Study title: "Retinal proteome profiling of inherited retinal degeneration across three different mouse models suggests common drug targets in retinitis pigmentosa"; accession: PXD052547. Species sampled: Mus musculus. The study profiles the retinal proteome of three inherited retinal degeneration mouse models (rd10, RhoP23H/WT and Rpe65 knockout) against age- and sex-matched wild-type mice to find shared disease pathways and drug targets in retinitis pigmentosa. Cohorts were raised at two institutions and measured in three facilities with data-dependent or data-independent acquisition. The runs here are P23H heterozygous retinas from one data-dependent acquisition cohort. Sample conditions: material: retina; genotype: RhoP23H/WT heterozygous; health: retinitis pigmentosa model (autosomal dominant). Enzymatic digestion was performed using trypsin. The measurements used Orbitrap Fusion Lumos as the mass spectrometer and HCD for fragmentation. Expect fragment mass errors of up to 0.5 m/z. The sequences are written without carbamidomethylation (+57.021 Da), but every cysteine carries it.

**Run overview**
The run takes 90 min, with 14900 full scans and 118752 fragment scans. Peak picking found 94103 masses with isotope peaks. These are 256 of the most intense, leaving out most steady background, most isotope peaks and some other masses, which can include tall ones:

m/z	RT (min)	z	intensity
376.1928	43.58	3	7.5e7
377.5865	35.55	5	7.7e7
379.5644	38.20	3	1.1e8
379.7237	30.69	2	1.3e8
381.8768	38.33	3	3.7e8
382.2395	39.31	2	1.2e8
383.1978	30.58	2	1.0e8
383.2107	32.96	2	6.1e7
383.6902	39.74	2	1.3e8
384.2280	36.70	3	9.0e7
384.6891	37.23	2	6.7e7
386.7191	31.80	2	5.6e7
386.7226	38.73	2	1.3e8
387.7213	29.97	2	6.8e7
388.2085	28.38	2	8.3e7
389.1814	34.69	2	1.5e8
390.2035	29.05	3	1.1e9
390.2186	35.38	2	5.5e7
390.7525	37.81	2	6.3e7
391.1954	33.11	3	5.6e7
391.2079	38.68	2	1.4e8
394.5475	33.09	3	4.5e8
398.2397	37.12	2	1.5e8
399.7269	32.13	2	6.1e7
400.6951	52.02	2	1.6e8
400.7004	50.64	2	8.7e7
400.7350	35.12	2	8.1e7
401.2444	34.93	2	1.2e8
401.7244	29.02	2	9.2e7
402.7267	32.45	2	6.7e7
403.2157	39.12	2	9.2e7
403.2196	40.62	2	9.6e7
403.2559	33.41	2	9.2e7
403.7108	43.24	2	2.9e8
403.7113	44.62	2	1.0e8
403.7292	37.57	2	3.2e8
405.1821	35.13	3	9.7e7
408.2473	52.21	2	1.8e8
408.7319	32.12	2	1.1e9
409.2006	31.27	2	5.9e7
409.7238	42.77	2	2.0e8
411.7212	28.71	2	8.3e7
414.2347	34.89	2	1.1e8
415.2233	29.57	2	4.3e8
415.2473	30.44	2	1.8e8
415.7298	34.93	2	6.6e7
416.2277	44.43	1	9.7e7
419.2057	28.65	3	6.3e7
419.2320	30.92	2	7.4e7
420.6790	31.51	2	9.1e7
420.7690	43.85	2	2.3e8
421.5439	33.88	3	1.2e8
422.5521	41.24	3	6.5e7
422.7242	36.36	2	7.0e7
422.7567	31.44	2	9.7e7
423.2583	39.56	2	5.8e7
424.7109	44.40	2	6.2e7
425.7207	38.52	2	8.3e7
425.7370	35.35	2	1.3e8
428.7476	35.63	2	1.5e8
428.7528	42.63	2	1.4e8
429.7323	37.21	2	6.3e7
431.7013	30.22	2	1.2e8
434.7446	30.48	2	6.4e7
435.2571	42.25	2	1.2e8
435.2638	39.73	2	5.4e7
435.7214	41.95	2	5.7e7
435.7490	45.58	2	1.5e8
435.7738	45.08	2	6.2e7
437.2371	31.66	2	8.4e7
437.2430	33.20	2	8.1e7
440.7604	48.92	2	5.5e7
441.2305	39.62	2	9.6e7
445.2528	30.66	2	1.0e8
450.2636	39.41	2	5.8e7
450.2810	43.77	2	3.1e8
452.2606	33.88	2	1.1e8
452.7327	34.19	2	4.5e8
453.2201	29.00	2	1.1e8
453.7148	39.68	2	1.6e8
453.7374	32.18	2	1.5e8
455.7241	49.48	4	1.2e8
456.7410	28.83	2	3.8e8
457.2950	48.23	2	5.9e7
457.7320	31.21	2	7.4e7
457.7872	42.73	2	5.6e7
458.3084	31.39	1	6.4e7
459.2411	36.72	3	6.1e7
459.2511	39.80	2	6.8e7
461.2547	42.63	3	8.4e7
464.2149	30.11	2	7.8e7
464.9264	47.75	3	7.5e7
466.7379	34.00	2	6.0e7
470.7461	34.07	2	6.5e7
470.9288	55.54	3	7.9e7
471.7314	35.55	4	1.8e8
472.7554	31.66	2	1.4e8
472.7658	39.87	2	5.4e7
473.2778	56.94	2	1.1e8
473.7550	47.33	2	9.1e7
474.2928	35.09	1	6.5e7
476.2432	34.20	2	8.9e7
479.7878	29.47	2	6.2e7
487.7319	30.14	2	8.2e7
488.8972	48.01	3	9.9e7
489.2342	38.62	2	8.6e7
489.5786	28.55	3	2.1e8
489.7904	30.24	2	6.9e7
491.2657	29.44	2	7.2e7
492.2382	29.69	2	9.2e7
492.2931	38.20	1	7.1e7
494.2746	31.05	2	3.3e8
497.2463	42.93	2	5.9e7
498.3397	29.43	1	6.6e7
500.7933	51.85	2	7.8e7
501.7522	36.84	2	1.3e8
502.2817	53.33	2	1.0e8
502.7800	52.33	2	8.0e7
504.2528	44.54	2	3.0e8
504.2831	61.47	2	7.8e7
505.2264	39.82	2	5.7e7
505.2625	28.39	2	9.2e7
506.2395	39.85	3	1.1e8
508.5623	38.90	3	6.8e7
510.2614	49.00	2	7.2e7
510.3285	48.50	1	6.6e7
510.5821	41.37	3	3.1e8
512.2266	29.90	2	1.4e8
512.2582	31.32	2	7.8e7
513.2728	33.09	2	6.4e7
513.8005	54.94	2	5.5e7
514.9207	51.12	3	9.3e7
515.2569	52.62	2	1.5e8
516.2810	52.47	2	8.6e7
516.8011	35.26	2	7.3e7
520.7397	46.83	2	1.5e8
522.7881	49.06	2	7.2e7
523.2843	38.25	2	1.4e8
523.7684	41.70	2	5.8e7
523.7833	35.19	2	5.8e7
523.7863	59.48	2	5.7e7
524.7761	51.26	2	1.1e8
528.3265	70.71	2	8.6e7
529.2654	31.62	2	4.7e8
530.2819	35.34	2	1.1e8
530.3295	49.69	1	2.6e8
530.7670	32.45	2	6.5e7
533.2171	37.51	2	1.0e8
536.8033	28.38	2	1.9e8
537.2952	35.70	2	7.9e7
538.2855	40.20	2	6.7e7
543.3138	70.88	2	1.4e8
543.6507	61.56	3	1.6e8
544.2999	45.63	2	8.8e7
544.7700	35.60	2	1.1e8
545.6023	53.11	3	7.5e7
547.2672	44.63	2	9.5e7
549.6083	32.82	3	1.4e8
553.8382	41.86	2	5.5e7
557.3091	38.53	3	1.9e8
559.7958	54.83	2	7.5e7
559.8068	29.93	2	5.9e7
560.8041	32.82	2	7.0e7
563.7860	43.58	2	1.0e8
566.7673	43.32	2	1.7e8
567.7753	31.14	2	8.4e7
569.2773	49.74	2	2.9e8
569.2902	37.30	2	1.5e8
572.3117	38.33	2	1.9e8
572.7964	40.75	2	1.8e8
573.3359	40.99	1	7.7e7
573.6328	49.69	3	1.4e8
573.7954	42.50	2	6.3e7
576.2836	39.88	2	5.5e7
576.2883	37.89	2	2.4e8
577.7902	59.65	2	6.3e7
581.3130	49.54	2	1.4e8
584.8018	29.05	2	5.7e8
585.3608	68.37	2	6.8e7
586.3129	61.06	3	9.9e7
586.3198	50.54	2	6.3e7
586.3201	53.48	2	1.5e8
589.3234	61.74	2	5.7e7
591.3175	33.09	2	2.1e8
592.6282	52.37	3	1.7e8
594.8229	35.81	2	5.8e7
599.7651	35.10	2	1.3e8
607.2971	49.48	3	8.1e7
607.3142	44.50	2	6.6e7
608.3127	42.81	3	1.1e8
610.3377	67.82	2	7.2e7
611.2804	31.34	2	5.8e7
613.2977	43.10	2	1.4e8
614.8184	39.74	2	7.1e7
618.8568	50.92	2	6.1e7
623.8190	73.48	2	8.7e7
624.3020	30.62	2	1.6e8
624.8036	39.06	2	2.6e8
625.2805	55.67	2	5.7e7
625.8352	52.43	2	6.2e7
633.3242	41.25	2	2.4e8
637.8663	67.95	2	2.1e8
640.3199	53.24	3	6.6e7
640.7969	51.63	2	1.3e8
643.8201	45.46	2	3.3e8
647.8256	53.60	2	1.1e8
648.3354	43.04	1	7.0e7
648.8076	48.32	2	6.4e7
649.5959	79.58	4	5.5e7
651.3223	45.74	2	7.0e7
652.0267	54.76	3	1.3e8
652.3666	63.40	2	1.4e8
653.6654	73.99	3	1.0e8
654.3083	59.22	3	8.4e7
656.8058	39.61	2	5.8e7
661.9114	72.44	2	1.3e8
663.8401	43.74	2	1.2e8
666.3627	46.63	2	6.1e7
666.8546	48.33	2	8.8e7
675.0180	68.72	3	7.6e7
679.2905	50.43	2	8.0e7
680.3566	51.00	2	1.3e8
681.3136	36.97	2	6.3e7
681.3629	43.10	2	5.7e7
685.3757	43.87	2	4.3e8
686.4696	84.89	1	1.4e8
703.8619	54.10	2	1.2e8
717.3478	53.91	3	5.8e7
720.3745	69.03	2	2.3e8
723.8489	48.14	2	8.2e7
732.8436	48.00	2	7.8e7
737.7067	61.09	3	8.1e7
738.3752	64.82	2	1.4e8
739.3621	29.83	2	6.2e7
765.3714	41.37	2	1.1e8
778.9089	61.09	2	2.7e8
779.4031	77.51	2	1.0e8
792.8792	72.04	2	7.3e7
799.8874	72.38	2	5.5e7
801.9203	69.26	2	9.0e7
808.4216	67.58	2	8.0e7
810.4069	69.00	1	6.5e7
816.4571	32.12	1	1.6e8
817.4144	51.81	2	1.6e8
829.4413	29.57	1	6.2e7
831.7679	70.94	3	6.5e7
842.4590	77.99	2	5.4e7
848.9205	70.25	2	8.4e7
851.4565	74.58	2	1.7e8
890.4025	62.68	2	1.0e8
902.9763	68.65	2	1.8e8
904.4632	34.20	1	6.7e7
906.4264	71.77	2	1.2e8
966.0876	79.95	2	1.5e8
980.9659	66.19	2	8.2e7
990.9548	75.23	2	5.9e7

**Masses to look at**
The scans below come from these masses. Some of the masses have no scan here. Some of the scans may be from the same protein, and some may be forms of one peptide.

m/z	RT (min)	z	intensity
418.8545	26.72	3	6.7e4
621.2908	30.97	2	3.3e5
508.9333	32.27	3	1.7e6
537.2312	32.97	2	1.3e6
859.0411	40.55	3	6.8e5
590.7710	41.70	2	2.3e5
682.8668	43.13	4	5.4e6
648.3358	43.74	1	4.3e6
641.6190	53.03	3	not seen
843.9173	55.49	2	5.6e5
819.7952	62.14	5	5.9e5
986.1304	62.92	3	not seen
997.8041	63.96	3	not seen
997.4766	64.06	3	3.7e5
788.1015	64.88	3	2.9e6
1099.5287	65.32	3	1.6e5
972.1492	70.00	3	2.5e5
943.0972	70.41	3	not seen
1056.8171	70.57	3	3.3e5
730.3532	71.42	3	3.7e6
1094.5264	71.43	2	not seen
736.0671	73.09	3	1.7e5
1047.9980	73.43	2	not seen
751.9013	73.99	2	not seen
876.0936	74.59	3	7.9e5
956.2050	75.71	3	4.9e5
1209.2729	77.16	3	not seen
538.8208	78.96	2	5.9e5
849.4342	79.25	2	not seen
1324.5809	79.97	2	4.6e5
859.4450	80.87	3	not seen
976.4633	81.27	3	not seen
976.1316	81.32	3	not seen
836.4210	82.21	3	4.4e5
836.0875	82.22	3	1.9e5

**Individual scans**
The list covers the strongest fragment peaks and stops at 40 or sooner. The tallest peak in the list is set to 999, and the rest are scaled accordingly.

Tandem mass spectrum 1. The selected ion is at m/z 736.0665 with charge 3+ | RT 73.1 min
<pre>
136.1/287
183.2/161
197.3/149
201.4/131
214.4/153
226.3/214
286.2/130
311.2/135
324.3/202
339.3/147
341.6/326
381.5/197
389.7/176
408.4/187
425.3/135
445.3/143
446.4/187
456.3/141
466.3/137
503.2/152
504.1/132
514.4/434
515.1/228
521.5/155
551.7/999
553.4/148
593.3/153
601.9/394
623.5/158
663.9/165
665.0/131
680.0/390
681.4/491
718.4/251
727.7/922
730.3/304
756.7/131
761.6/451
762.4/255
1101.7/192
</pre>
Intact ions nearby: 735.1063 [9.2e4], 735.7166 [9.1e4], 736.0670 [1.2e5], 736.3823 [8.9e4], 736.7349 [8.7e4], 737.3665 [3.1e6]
Best match: PGTLSPQPLLTPQDPAALSFR 90%
Explained peaks: 381.5 [y7^2], 456.3 [b5], 503.2 [b10^2 or y9^2], 551.7 [y10^2], 553.4 [b6 or b11^2], 601.9 [y11^2 or b12^2], 681.4 [b7], 730.3 [prec-H2O^3], 761.6 [y7], 762.4 [y7 iso1], 1101.7 [y10]

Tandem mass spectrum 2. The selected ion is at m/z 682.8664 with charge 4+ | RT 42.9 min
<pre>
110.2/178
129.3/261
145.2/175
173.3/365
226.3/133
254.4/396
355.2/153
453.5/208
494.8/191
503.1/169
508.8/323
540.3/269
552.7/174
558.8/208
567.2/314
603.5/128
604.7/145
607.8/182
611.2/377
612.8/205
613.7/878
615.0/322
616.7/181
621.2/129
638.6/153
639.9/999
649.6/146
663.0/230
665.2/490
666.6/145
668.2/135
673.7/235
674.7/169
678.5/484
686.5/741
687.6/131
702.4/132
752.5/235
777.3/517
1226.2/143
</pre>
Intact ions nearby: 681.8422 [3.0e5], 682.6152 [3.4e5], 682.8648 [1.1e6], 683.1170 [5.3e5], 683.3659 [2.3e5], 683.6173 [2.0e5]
Best match: ATVQGAQHVFQHVVPQEGKPVTNQK via the M+1 peak 75% / none of these 25%
Explained peaks: 110.2 [imm(H)], 145.2 [a2], 173.3 [b2], 612.8 [y16^3], 613.7 [y11^2 or b17-H2O^3], 663.0 [y12^2], 678.5 [prec-H2O^4], 686.5 [y6], 687.6 [y6 iso1], 702.4 [b13^2]

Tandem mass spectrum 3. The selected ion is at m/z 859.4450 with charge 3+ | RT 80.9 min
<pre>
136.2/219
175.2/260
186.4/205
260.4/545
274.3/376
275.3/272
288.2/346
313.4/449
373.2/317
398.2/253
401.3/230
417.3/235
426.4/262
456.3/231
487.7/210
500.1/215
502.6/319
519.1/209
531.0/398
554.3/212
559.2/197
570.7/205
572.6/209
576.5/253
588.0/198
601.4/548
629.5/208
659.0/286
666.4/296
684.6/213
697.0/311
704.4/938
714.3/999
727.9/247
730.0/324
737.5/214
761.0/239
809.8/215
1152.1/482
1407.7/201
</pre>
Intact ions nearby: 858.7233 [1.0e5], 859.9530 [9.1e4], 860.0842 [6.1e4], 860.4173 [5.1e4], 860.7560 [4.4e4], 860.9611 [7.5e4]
Best match: IGAAIQEELGYNCQTGGVIAEILR via the M+1 peak 85% / none of these 15%
Explained peaks: 136.2 [imm(Y)], 175.2 [y1], 288.2 [y2], 313.4 [b4], 401.3 [y3], 426.4 [b5], 554.3 [b6], 601.4 [y5], 659.0 [y12^2], 666.4 [b7-NH3], 714.3 [y6]

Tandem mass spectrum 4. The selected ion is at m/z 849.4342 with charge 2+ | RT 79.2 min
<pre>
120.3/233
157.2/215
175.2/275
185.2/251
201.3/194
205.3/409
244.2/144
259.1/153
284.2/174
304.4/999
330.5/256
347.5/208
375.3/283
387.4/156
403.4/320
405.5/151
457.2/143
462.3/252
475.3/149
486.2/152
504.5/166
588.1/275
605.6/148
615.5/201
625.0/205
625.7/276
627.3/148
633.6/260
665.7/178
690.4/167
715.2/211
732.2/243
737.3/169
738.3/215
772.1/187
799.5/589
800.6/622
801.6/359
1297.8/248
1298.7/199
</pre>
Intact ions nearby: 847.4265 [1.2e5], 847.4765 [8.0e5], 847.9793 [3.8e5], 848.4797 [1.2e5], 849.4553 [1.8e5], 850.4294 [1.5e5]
Best match: SPYGPSPLGRPPSETR 60% / none of these 40%
Explained peaks: 157.2 [a2 or y1-H2O], 175.2 [y1], 185.2 [b2], 259.1 [y2-NH3], 387.4 [b4-H2O or y3-H2O], 405.5 [y3 or b4], 475.3 [y4-NH3], 799.5 [b8]

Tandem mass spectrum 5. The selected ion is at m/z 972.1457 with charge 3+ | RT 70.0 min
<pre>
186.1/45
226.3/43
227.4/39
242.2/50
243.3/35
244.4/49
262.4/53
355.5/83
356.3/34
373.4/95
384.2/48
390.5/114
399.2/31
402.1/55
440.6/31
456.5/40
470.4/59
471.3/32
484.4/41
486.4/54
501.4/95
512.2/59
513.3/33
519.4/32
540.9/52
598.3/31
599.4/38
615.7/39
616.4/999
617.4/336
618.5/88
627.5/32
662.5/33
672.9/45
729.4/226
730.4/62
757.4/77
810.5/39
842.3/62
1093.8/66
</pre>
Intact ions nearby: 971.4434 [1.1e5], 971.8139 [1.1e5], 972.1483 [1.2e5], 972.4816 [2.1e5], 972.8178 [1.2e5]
Best match: SPQAQDTLGSLAGGQTGCTIQLLPEQDK via the M+1 peak 70% / SPQAQDTLGSLAGGQ[+0.9840]TGCTIQLLPEQDK 10% / none of these 20%
Explained peaks (best match): 384.2 [b4], 512.2 [b5], 519.4 [y4], 598.3 [y5-H2O], 616.4 [y5], 617.4 [y5 iso1], 627.5 [b6], 672.9 [y11^2], 729.4 [y6], 730.4 [y6 iso1], 1093.8 [y21^2]

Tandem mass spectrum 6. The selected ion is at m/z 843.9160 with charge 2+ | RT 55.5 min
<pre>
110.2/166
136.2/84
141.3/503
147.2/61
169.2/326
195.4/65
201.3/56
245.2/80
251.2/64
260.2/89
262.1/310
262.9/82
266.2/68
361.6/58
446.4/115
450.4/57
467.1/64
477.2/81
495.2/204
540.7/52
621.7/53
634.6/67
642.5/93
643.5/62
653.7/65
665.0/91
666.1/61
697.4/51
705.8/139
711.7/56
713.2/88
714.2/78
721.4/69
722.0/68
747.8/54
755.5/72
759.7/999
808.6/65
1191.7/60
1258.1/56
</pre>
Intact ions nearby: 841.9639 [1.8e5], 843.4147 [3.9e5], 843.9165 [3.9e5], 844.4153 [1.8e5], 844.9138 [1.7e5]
Best match: EDLHFLFSNHGEIK via the M+1 peak 90%
Explained peaks: 110.2 [imm(H)], 147.2 [y1], 245.2 [b2], 260.2 [y2], 446.4 [y4], 477.2 [b4-H2O], 495.2 [b4], 642.5 [b5], 665.0 [y11^2], 697.4 [y6], 721.4 [y12^2], 755.5 [b6], 1191.7 [y10]

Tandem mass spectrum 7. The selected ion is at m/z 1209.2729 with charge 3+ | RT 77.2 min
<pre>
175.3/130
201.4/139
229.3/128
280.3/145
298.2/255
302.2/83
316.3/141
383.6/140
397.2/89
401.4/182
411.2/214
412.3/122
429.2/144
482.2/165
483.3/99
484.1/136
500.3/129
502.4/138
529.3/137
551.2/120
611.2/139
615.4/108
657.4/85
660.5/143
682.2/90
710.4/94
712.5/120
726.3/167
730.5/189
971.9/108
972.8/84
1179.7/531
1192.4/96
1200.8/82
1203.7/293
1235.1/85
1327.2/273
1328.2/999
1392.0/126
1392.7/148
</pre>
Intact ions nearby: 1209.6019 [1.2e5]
Best match: EVSLADDIEPAQGEAGVPAPHENPTAQQIMQLLR via the M+1 peak 80% / none of these 20%
Explained peaks: 175.3 [y1], 201.4 [y3^2], 229.3 [b2], 298.2 [b3-H2O], 316.3 [b3], 401.4 [y3], 429.2 [b4], 500.3 [b5], 529.3 [y4], 551.2 [y9^2], 615.4 [b6], 660.5 [y5], 712.5 [b7-H2O], 730.5 [b7], 1327.2 [y25^2], 1392.0 [y26^2]

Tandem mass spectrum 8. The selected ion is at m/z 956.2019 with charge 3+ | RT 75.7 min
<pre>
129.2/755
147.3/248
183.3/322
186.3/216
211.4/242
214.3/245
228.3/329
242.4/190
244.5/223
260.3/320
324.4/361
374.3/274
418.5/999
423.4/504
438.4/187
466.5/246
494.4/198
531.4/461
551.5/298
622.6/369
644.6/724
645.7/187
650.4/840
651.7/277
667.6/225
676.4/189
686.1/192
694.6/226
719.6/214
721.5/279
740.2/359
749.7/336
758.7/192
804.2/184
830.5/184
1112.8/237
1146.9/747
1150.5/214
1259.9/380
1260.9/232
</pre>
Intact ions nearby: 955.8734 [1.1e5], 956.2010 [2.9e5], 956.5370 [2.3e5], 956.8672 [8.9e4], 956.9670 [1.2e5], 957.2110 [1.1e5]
Best match: KVPILVAQEGDSLQQLNDSSVIISALK via the M+1 peak 80% / none of these 20%
Explained peaks: 129.2 [y1-H2O], 147.3 [y1], 228.3 [b2], 242.4 [y2-H2O], 260.3 [y2], 418.5 [y4], 438.4 [b4], 531.4 [y5], 551.5 [b5], 622.6 [a6], 644.6 [y6], 645.7 [y6 iso1], 694.6 [y13^2], 721.5 [b7], 740.2 [b14^2], 749.7 [y14-H2O^2], 758.7 [y14^2], 804.2 [b15^2], 1146.9 [y11], 1259.9 [y12], 1260.9 [y12 iso1]

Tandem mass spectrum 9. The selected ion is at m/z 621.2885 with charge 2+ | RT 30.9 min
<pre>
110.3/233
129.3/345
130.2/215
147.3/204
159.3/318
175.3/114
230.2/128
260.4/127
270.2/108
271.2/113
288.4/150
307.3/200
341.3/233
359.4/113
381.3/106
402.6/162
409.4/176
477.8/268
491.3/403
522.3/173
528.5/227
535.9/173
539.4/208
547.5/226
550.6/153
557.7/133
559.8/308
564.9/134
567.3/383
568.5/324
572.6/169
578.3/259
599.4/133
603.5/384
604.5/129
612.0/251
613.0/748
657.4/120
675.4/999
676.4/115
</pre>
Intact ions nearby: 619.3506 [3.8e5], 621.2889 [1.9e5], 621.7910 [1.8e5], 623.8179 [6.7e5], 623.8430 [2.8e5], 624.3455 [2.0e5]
Best match: WTAAHPSPSCK 99%
Explained peaks: 110.3 [imm(H)], 129.3 [y1-H2O], 147.3 [y1], 260.4 [a2], 270.2 [b2-H2O], 288.4 [b2], 307.3 [y2], 341.3 [b3-H2O], 359.4 [b3], 477.8 [y9^2], 491.3 [y4], 528.5 [y10^2], 567.3 [b5], 578.3 [y5], 657.4 [y6-H2O], 675.4 [y6], 676.4 [y6 iso1]

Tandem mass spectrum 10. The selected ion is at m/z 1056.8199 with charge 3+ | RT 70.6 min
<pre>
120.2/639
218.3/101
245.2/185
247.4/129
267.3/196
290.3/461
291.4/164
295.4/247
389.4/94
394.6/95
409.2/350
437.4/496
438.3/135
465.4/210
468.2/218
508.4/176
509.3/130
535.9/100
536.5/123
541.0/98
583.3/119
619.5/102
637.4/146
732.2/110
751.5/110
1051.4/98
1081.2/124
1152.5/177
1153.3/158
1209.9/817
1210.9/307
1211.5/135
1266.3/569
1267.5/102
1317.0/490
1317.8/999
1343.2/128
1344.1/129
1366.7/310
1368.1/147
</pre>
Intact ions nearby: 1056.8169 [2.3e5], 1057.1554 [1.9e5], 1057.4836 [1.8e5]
Best match: AAFFVTLDESEQ[+0.9840]GYREEDPEASIDSYAK 35% / AAFFVTLDESEQGYREEDPEASIDSYAK via the M+1 peak 30% / none of these 35%
Either deamidation, or the instrument picked a heavier isotope.
Explained peaks (best match): 120.2 [imm(F)], 218.3 [y2], 290.3 [b3], 437.4 [b4], 438.3 [b4 iso1], 468.2 [y4], 508.4 [a5], 536.5 [b5], 541.0 [y10^2], 583.3 [y5], 619.5 [b6-H2O], 637.4 [b6], 1152.5 [y20^2], 1209.9 [y21^2], 1266.3 [y22^2], 1317.0 [y23^2], 1366.7 [y24^2]

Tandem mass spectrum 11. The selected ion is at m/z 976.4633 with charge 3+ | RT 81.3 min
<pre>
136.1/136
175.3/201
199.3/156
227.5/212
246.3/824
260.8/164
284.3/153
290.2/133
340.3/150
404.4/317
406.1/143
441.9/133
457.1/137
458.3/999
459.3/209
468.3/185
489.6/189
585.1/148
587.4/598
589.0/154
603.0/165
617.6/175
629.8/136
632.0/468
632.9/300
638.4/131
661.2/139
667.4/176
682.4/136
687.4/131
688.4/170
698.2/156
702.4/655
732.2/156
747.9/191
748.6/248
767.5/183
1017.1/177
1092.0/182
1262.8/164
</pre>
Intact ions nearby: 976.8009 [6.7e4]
Best match: YPNKYESIIATLCENLDSLDEPDAR via the M+1 peak 55% / YPN[+0.9840]KYESIIATLCENLDSLDEPDAR 25% / YPNKYESIIATLCEN[+0.9840]LDSLDEPDAR 5% / none of these 15%
Explained peaks (best match): 136.1 [imm(Y)], 175.3 [y1], 246.3 [y2], 441.9 [b7^2], 458.3 [y4], 459.3 [y4 iso1], 587.4 [y5], 638.4 [a5], 687.4 [y12^2], 688.4 [b12-H2O^2], 702.4 [y6], 767.5 [y13^2 or a6], 1262.8 [b11-H2O]

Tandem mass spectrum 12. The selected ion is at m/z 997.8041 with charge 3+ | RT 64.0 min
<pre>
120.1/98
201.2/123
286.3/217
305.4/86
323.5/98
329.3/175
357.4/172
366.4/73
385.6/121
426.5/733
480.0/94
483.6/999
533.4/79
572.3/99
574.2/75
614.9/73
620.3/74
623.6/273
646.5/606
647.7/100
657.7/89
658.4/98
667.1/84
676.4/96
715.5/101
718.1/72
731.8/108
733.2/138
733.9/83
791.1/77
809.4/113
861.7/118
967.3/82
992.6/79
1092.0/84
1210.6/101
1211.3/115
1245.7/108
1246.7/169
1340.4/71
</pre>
Best match: GQHPLSIQPMGVSFTAEN[+0.9840]EGTYYGPPGR 55% / GQHPLSIQ[+0.9840]PMGVSFTAENEGTYYGPPGR 15% / GQHPLSIQPMGVSFTAENEGTYYGPPGR via the M+1 peak 10% / none of these 20%
Explained peaks (best match): 120.1 [imm(F)], 305.4 [b3-H2O], 323.5 [b3], 329.3 [y3], 426.5 [y4], 480.0 [b9^2], 483.6 [y5], 533.4 [b5], 574.2 [b11^2], 620.3 [b6], 623.6 [b12^2], 646.5 [y6], 647.7 [y6 iso1], 667.1 [b13^2], 715.5 [b7-H2O], 731.8 [b14-H2O^2], 791.1 [b15^2], 809.4 [y7], 861.7 [b8], 1092.0 [b21^2], 1245.7 [b12]

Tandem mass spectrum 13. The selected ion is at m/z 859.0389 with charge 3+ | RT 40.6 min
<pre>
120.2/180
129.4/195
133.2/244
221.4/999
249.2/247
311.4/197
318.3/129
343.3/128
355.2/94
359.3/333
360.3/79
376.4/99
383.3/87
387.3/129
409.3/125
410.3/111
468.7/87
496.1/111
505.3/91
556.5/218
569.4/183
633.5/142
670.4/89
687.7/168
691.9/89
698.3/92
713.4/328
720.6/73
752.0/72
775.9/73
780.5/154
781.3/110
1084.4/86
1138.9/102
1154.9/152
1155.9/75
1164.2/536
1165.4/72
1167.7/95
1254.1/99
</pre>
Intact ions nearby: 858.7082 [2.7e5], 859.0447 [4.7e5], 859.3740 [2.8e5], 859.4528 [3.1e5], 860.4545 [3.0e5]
Best match: TFCSEPEKVDKDN[+0.9840]EDFQESNR 45% / TFCSEPEKVDKDNEDFQESNR via the M+1 peak 25% / TFCSEPEKVDKDNEDFQ[+0.9840]ESNR 10% / none of these 20%
Explained peaks (best match): 120.2 [imm(F)], 221.4 [a2], 249.2 [b2], 359.3 [y3-NH3], 360.3 [y3-NH3 iso1], 376.4 [y3], 409.3 [b3], 496.1 [b4], 505.3 [y4], 633.5 [y5], 691.9 [y11^2], 780.5 [y6], 1084.4 [y18^2], 1164.2 [y19^2]

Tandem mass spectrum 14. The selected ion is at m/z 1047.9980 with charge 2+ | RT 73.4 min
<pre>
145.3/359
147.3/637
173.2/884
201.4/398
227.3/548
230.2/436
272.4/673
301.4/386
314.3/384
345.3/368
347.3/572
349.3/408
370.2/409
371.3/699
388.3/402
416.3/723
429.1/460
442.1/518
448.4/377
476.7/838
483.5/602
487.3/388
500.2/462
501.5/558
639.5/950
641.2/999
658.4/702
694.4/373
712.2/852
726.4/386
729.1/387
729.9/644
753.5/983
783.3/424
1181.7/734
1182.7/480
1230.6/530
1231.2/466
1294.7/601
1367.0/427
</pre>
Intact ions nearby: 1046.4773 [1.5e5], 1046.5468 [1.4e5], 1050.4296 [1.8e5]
Best match: ADNDAGNAAIDSLLNYETVK via the M+1 peak 40% / ADNDAGN[+0.9840]AAIDSLLNYETVK 20% / ADNDAGNAAIDSLLN[+0.9840]YETVK 5% / none of these 35%
Explained peaks (best match): 147.3 [y1], 347.3 [y3], 388.3 [a4], 416.3 [b4], 487.3 [b5], 639.5 [y5], 658.4 [b7], 753.5 [y6], 1181.7 [y10], 1182.7 [y10 iso1], 1294.7 [y11]

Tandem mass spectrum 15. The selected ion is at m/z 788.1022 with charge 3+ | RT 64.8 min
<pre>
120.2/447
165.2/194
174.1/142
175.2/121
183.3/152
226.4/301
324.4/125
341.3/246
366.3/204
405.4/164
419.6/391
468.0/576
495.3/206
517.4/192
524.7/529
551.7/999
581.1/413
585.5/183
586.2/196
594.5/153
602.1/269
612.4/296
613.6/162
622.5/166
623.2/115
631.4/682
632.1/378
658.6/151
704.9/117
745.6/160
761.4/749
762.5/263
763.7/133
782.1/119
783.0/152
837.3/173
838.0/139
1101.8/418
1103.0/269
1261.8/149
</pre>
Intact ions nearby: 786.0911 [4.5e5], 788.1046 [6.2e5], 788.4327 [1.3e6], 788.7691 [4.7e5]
Against scan 1, this peptide measures about 156.11 Da heavier. Shared peaks include that scan's y7, y10 and y10^2. Shifted by that mass: that scan's b5 to 612.4 (b6 here), b7 to 837.3 (b8 here).
Best match: RPGTLSPQPLLTPQDPAALSFR 90%
Explained peaks: 120.2 [imm(F)], 226.4 [a2], 419.6 [b8^2], 468.0 [b9^2], 524.7 [b10^2], 551.7 [y10^2], 581.1 [b11^2], 594.5 [b6-H2O], 602.1 [y11^2], 612.4 [b6], 622.5 [b12-H2O^2], 631.4 [b12^2], 658.6 [y12^2], 761.4 [y7], 762.5 [y7 iso1], 763.7 [y14^2], 782.1 [prec-H2O^3], 837.3 [b8], 1101.8 [y10], 1261.8 [b12]

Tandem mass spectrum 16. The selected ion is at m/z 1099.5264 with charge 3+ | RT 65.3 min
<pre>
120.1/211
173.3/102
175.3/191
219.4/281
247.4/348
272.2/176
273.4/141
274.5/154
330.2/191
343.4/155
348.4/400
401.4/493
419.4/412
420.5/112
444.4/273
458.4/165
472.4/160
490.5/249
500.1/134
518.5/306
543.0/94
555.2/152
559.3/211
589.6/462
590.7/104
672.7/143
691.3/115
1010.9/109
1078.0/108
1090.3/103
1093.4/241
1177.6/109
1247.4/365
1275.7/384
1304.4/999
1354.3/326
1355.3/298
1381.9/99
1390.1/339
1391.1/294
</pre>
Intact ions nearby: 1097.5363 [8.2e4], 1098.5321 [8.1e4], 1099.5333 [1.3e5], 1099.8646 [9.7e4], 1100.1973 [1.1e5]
Best match: FVTAVATGGPDN[+0.9840]QVHFEGYQVSNQCMALVR 30% / FVTAVATGGPDNQVHFEGYQ[+0.9840]VSNQCMALVR 25% / FVTAVATGGPDNQ[+0.9840]VHFEGYQVSNQCMALVR 20% / none of these 25%
Positional isomers that this scan does not fully resolve.
Explained peaks (best match): 175.3 [y1], 219.4 [a2], 247.4 [b2], 274.5 [y2], 348.4 [b3], 401.4 [b4-H2O], 419.4 [b4], 420.5 [b4 iso1], 458.4 [y4], 490.5 [a5], 518.5 [b5], 589.6 [y5 or b6], 1010.9 [y17-H2O^2], 1177.6 [y10], 1247.4 [y21^2], 1275.7 [y22^2], 1304.4 [y23^2], 1354.3 [y24^2 or b25^2], 1390.1 [y25^2]

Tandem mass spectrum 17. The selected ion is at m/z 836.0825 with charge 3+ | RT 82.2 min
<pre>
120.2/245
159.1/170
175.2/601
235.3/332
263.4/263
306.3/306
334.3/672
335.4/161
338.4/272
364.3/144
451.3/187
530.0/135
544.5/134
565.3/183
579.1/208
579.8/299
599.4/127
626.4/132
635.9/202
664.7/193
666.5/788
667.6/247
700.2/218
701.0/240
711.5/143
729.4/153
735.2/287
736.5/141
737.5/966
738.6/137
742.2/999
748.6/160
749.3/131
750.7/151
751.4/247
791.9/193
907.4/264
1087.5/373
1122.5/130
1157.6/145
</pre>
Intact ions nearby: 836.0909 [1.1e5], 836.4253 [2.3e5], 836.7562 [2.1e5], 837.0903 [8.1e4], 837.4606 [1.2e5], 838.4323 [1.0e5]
Best match: FWLADCHQVLETVGLASQLYR 90%
Explained peaks: 120.2 [imm(F)], 159.1 [imm(W)], 175.2 [y1], 306.3 [a2], 334.3 [b2], 338.4 [y2], 451.3 [y3], 530.0 [b8^2], 635.9 [b10^2], 666.5 [y5], 667.6 [y5 iso1], 737.5 [y6], 738.6 [y6 iso1], 907.4 [y8], 1087.5 [y19^2], 1157.6 [b9]

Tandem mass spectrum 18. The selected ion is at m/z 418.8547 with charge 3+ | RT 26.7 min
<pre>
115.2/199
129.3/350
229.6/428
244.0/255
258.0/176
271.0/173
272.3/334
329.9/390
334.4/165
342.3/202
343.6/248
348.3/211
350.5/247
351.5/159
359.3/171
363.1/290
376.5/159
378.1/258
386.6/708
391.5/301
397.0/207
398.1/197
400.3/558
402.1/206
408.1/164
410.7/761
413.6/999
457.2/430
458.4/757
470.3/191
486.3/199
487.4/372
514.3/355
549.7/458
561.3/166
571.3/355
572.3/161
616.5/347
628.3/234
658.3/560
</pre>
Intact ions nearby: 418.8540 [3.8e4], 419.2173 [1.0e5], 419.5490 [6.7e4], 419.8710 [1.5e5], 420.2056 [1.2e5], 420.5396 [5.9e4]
Best match: [-17.0265]-QDWGVNSSHNK 90%
Explained peaks: 229.6 [y6^3], 342.3 [b6^2], 343.6 [y6^2 or y9^3], 470.3 [b4]

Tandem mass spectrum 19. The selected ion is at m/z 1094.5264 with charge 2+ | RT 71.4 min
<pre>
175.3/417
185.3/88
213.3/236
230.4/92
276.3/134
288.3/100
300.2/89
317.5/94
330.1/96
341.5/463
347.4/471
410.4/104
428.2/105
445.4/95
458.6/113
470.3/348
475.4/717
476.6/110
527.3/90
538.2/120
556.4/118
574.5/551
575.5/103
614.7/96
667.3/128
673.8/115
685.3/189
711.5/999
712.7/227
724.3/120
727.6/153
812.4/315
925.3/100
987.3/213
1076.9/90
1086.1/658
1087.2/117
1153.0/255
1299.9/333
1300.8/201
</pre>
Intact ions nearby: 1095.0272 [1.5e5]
Best match: AGSPDQEGFFNLLTHVQGDR 99%
Explained peaks: 175.3 [y1], 347.4 [y3], 410.4 [b5-H2O], 428.2 [b5], 475.4 [y4], 476.6 [y4 iso1], 556.4 [b6], 574.5 [y5], 575.5 [y5 iso1], 667.3 [b7-H2O], 685.3 [b7], 711.5 [y6], 712.7 [y6 iso1], 724.3 [y12^2 or b8-H2O], 812.4 [y7], 987.3 [y17^2], 1153.0 [y10], 1299.9 [y11], 1300.8 [y11 iso1]

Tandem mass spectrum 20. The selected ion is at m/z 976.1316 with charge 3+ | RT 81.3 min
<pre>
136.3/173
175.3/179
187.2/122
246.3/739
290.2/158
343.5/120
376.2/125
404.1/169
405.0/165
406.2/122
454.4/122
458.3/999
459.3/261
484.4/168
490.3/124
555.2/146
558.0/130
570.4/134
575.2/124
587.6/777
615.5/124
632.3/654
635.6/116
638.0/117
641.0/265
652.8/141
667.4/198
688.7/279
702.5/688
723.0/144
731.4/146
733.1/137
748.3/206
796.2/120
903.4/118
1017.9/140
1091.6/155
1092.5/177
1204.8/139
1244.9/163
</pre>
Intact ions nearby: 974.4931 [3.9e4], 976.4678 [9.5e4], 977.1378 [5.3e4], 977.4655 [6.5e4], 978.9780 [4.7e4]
Best match: YPNKYESIIATLCENLDSLDEPDAR 90%
Explained peaks: 136.3 [imm(Y)], 175.3 [y1], 246.3 [y2], 458.3 [y4], 459.3 [y4 iso1], 555.2 [b9^2], 570.4 [y5-NH3], 587.6 [y5], 632.3 [b11-H2O^2], 641.0 [b11^2], 688.7 [b12-H2O^2], 702.5 [y6], 1091.6 [b9-NH3], 1244.9 [y11]

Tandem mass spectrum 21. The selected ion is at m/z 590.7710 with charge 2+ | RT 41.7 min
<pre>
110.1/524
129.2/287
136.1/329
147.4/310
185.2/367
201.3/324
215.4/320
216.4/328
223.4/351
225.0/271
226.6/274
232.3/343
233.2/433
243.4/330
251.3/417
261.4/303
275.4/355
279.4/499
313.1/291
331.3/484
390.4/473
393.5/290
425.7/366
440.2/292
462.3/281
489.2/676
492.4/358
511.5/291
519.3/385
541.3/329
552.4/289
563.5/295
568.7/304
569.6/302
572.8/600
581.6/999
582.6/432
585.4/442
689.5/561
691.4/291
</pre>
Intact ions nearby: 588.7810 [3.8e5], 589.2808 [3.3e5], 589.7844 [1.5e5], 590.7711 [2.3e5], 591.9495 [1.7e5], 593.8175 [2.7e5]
Best match: EMACSIVDQK 99%
Explained peaks: 129.2 [y1-H2O], 147.4 [y1], 233.2 [a2], 261.4 [b2], 275.4 [y2], 390.4 [y3], 489.2 [y4], 492.4 [b4], 581.6 [prec-H2O^2], 689.5 [y6]

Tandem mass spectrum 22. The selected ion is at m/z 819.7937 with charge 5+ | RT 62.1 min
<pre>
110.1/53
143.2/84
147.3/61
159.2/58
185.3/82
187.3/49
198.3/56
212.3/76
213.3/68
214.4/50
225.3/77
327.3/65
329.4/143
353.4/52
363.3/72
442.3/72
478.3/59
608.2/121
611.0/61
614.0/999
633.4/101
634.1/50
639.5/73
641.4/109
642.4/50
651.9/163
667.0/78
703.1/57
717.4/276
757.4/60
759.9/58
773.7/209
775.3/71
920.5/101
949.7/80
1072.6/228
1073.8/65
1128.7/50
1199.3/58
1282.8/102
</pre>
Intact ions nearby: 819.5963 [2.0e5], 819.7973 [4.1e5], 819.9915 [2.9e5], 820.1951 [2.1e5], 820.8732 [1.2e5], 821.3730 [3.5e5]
Best match: LVLGTHTSDEQN[+0.9840]HLVIASVQLPNDDAQFDASHYDSEK 35% / LVLGTHTSDEQ[+0.9840]NHLVIASVQLPNDDAQFDASHYDSEK 25% / LVLGTHTSDEQNHLVIASVQLPNDDAQFDASHYDSEK via the M+1 peak 10% / none of these 30%
Explained peaks (best match): 110.1 [imm(H)], 147.3 [y1], 185.3 [a2], 363.3 [y3], 478.3 [y4], 614.0 [y16^3], 641.4 [y5], 642.4 [y5 iso1], 717.4 [b13^2], 1072.6 [b20^2]

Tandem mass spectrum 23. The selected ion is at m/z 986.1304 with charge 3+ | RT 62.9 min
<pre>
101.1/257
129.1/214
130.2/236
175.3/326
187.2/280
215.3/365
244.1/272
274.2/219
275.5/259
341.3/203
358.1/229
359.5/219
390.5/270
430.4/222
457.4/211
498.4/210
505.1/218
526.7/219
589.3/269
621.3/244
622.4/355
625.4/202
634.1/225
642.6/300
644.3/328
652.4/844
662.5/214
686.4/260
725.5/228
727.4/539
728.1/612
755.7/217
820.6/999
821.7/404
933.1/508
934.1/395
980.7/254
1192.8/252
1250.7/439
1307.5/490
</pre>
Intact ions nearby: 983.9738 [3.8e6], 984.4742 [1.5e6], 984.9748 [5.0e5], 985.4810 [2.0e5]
Best match: VDQNDNTSLQWSNPAQQTLYFDDKK via the M+1 peak 60% / VDQNDNTSLQWSN[+0.9840]PAQQTLYFDDKK 10% / VDQNDNTSLQ[+0.9840]WSNPAQQTLYFDDKK 5% / VDQNDN[+0.9840]TSLQWSNPAQQTLYFDDKK 5% / none of these 20%
Explained peaks (best match): 130.2 [y1-NH3], 187.2 [a2], 215.3 [b2], 275.5 [y2], 390.5 [y3], 457.4 [b4], 652.4 [y5], 686.4 [b6], 727.4 [y12^2], 1192.8 [y20^2], 1307.5 [y22^2]

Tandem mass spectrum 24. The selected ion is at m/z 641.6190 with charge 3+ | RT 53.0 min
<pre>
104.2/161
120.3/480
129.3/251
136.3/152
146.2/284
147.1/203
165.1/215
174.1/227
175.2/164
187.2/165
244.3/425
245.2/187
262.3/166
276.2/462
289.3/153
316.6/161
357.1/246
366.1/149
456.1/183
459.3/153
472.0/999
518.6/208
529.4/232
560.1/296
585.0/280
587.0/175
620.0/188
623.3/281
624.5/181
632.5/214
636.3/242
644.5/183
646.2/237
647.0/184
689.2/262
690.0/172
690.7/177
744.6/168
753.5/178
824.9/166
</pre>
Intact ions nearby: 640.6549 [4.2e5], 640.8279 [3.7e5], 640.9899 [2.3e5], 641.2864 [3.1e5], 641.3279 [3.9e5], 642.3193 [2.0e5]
Best match: KGSGSEQEGEEEEGGERK via the M+1 peak 50% / none of these 50%
Explained peaks: 560.1 [b11^2 or y10^2], 689.2 [y12^2 or b13^2], 753.5 [y13^2]

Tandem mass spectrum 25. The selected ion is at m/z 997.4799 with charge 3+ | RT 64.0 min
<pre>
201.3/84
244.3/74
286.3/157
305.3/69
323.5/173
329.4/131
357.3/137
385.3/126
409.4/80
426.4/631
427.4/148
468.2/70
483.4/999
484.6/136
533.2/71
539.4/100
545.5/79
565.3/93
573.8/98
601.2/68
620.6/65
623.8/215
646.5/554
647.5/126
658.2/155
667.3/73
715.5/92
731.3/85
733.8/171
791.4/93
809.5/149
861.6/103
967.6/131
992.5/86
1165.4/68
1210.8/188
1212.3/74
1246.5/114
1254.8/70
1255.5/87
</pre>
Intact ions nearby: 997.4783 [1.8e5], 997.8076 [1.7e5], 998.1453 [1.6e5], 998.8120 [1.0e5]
Best match: GQHPLSIQPMGVSFTAENEGTYYGPPGR 99%
Explained peaks: 305.3 [b3-H2O], 329.4 [y3], 409.4 [y4-NH3], 426.4 [y4], 427.4 [y4 iso1], 483.4 [y5], 484.6 [y5 iso1], 545.5 [b10^2], 573.8 [b11^2], 620.6 [b6], 646.5 [y6], 647.5 [y6 iso1], 667.3 [b13^2], 715.5 [b7-H2O], 809.5 [y7], 861.6 [b8], 967.6 [y9], 1210.8 [y11], 1254.8 [b23^2]

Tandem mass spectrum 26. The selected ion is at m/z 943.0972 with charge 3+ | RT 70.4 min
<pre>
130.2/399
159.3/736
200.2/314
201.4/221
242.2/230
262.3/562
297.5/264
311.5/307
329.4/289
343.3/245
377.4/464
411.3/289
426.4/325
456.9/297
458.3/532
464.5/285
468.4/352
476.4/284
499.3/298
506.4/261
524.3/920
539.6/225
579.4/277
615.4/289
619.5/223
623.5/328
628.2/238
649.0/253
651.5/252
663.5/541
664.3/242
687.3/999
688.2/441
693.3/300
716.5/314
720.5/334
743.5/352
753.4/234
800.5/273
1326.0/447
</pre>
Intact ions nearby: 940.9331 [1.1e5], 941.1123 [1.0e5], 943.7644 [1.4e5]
Best match: VDQNDNTSLQWSNPAQQTLYFDDK 90%
Explained peaks: 159.3 [imm(W)], 262.3 [y2], 343.3 [b3], 377.4 [y3], 506.4 [y4-H2O], 524.3 [y4], 579.4 [y9^2], 651.5 [b11^2], 663.5 [y11^2], 687.3 [y5], 688.2 [y5 iso1], 720.5 [y12^2], 800.5 [y6], 1326.0 [y11]

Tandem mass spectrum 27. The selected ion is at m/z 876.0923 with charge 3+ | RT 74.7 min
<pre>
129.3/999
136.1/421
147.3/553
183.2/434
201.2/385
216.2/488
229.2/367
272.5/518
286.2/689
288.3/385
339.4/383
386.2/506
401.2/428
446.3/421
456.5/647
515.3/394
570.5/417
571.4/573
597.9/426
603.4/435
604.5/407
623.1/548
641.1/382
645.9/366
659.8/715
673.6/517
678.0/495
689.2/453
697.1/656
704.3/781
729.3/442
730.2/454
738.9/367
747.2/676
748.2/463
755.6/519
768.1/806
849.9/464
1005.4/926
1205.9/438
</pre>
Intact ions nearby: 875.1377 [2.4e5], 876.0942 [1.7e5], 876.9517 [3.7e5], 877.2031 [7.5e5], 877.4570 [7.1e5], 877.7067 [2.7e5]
Best match: no peptide assigned

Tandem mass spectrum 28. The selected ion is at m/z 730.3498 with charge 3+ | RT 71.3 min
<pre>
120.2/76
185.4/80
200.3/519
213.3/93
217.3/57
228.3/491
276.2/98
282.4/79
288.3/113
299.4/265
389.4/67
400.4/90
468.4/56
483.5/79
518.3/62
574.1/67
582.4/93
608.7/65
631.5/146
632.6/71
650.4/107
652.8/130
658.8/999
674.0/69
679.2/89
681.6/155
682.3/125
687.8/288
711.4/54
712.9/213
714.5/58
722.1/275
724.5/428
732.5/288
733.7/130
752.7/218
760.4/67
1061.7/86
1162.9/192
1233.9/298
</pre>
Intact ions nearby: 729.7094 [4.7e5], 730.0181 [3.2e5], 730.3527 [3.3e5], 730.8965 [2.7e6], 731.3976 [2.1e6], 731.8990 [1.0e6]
Best match: AGSPDQEGFFNLLTHVQGDR via the M+1 peak 15% / AGSPDQEGFFN[+0.9840]LLTHVQGDR 10% / AGSPDQ[+0.9840]EGFFNLLTHVQGDR 10% / none of these 65%
Explained peaks (best match): 120.2 [imm(F)], 574.1 [y5], 650.4 [y11^2], 658.8 [y17^3], 681.6 [y18-H2O^3], 711.4 [y6], 752.7 [y13^2]

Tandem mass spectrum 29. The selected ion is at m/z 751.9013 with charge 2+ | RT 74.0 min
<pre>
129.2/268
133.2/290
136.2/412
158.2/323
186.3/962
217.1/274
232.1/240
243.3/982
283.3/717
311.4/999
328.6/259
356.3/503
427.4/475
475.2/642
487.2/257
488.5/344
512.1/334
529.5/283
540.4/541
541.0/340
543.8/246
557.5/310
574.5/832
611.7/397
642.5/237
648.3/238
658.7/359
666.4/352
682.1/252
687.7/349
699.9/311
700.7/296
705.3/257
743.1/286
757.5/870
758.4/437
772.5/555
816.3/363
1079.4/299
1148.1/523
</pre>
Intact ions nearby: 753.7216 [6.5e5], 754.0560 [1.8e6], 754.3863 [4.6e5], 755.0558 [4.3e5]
Best match: NAGLAFIELVNEGR 99%
Explained peaks: 158.2 [a2], 186.3 [b2], 232.1 [y2], 243.3 [b3], 328.6 [a4], 356.3 [b4], 427.4 [b5], 475.2 [y4], 574.5 [y5 or b6], 687.7 [y6 or b7], 743.1 [prec-H2O^2], 816.3 [y7 or b8]

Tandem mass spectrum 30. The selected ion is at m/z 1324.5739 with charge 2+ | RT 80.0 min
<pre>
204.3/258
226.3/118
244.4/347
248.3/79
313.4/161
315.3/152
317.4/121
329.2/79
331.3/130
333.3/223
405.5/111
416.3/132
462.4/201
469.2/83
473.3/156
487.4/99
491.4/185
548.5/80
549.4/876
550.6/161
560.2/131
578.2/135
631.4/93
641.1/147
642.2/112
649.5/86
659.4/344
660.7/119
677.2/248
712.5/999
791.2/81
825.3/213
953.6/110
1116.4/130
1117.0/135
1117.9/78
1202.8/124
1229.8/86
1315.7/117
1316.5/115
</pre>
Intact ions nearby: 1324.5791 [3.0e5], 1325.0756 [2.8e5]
Best match: NESCSVNYTTDFIYQLYSEEGK via the M+1 peak 70% / NESCSVN[+0.9840]YTTDFIYQLYSEEGK 10% / none of these 20%
Explained peaks (best match): 204.3 [y2], 226.3 [b2-H2O], 244.4 [b2], 313.4 [b3-H2O], 315.3 [y3-H2O], 331.3 [b3], 333.3 [y3], 462.4 [y4], 473.3 [b4-H2O], 491.4 [b4], 549.4 [y5], 550.6 [y5 iso1], 560.2 [b5-H2O], 578.2 [b5], 649.5 [a6], 659.4 [b6-H2O], 712.5 [y6], 791.2 [b7], 825.3 [y7], 953.6 [y8], 1202.8 [y20^2], 1229.8 [y10]

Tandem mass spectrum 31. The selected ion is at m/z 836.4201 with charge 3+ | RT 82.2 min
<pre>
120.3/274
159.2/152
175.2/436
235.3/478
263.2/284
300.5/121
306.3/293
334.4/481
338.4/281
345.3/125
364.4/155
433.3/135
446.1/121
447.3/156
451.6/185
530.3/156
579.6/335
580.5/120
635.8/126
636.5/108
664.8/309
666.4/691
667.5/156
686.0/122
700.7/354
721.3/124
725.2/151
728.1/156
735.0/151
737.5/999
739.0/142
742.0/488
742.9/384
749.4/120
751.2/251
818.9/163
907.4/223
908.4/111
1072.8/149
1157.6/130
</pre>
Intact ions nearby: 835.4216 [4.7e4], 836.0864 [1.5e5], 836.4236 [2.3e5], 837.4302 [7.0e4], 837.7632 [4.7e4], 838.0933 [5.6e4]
Best match: FWLADCHQVLETVGLASQLYR via the M+1 peak 55% / FWLADCHQ[+0.9840]VLETVGLASQLYR 25% / none of these 20%
Explained peaks (best match): 120.3 [imm(F)], 159.2 [imm(W)], 175.2 [y1], 306.3 [a2], 334.4 [b2], 338.4 [y2], 433.3 [y3-H2O], 447.3 [b3], 451.6 [y3], 579.6 [y4], 580.5 [y4 iso1], 635.8 [b10^2], 666.4 [y5], 667.5 [y5 iso1], 700.7 [b11^2], 725.2 [y13^2], 737.5 [y6], 742.0 [b12-H2O^2], 751.2 [b12^2], 907.4 [y8], 908.4 [y8 iso1], 1157.6 [b9]

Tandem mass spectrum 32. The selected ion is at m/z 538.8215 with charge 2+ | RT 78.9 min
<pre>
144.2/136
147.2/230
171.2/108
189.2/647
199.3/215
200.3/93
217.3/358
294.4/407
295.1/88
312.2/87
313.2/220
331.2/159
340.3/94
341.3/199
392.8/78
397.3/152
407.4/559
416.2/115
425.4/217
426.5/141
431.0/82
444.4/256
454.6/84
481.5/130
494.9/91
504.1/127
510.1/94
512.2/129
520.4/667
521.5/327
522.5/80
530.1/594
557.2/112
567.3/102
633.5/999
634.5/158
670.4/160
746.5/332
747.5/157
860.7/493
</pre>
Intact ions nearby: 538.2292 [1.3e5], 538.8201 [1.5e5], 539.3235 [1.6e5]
Best match: DTNLLILFK 99%
Explained peaks: 147.2 [y1], 189.2 [a2], 199.3 [b2-H2O], 217.3 [b2], 294.4 [y2], 313.2 [b3-H2O], 331.2 [b3], 407.4 [y3], 431.0 [y7^2], 444.4 [b4], 481.5 [y8^2], 520.4 [y4], 530.1 [prec-H2O^2], 557.2 [b5], 633.5 [y5], 634.5 [y5 iso1], 670.4 [b6], 746.5 [y6], 747.5 [y6 iso1], 860.7 [y7]

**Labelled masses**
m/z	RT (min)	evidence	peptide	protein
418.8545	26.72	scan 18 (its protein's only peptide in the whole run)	[-17.0265]-QDWGVNSSHNK	Nlrp10 (rests on one peptide)
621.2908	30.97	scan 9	WTAAHPSPSCK	Abca4
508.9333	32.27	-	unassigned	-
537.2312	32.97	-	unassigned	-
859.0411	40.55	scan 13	TFCSEPEKVDKDN[+0.9840]EDFQESNR (modification uncertain)	Cp
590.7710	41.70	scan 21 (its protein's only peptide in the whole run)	EMACSIVDQK	Prkd1 (rests on one peptide)
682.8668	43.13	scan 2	ATVQGAQHVFQHVVPQEGKPVTNQK via the M+1 peak (uncertain)	Blmh, if the peptide is right
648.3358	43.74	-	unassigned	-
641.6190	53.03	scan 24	KGSGSEQEGEEEEGGERK via the M+1 peak (uncertain)	Ctr9, if the peptide is right
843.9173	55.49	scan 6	EDLHFLFSNHGEIK via the M+1 peak	Ssb
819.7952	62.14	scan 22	LVLGTHTSDEQN[+0.9840]HLVIASVQLPNDDAQFDASHYDSEK (only a guess)	Rbbp4, if the peptide is right
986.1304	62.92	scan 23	VDQNDNTSLQWSNPAQQTLYFDDKK via the M+1 peak (uncertain)	Cadm2, if the peptide is right
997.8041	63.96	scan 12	GQHPLSIQPMGVSFTAEN[+0.9840]EGTYYGPPGR (uncertain)	Cp, if the peptide is right
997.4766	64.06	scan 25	GQHPLSIQPMGVSFTAENEGTYYGPPGR	Cp
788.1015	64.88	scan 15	RPGTLSPQPLLTPQDPAALSFR	Pcp2
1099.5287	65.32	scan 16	FVTAVATGGPDN[+0.9840]QVHFEGYQVSNQCMALVR (only a guess)	Nploc4, if the peptide is right
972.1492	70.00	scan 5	SPQAQDTLGSLAGGQTGCTIQLLPEQDK via the M+1 peak (uncertain)	Map1a, if the peptide is right
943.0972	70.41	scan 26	VDQNDNTSLQWSNPAQQTLYFDDK	Cadm2
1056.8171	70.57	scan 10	AAFFVTLDESEQ[+0.9840]GYREEDPEASIDSYAK (only a guess)	Cpt1a, if the peptide is right
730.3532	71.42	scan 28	AGSPDQEGFFNLLTHVQGDR via the M+1 peak (only a guess)	Pcp2, if the peptide is right
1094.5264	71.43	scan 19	AGSPDQEGFFNLLTHVQGDR	Pcp2
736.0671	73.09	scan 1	PGTLSPQPLLTPQDPAALSFR	Pcp2
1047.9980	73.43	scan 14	ADNDAGNAAIDSLLNYETVK via the M+1 peak (only a guess)	Abcb7, if the peptide is right
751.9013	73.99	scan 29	NAGLAFIELVNEGR	Lrba
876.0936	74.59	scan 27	unassigned	-
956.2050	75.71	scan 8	KVPILVAQEGDSLQQLNDSSVIISALK via the M+1 peak (uncertain)	Ptges2, if the peptide is right
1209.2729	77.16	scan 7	EVSLADDIEPAQGEAGVPAPHENPTAQQIMQLLR via the M+1 peak (uncertain)	Golga2, if the peptide is right
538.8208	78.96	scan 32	DTNLLILFK	Ssb
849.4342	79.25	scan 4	SPYGPSPLGRPPSETR (uncertain)	Mia2, if the peptide is right
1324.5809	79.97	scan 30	NESCSVNYTTDFIYQLYSEEGK via the M+1 peak (modification uncertain)	Pfkp
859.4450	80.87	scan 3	IGAAIQEELGYNCQTGGVIAEILR via the M+1 peak	Nop56
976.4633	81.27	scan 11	YPNKYESIIATLCENLDSLDEPDAR via the M+1 peak (modification uncertain)	Ap2b1
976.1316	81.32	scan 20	YPNKYESIIATLCENLDSLDEPDAR	Ap2b1
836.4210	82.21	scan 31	FWLADCHQVLETVGLASQLYR via the M+1 peak (uncertain)	Ank3, if the peptide is right
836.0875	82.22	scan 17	FWLADCHQVLETVGLASQLYR	Ank3

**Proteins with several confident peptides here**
- Scans 1, 15 and 19: 3 peptides of Purkinje cell protein 2 (Pcp2, P12660). These scans cover residues 2-21 and 87-108 of its 120 residues. Scan 28 may belong here too.
- Scans 6 and 32: 2 peptides of Lupus La protein homolog (Ssb, P32067). These scans cover residues 177-185 and 246-259 of its 415 residues.
- Scans 13 and 25: 2 peptides of Ceruloplasmin (Cp, Q61147). These scans cover residues 237-257 and 468-495 of its 1061 residues. Scan 12 may belong here too.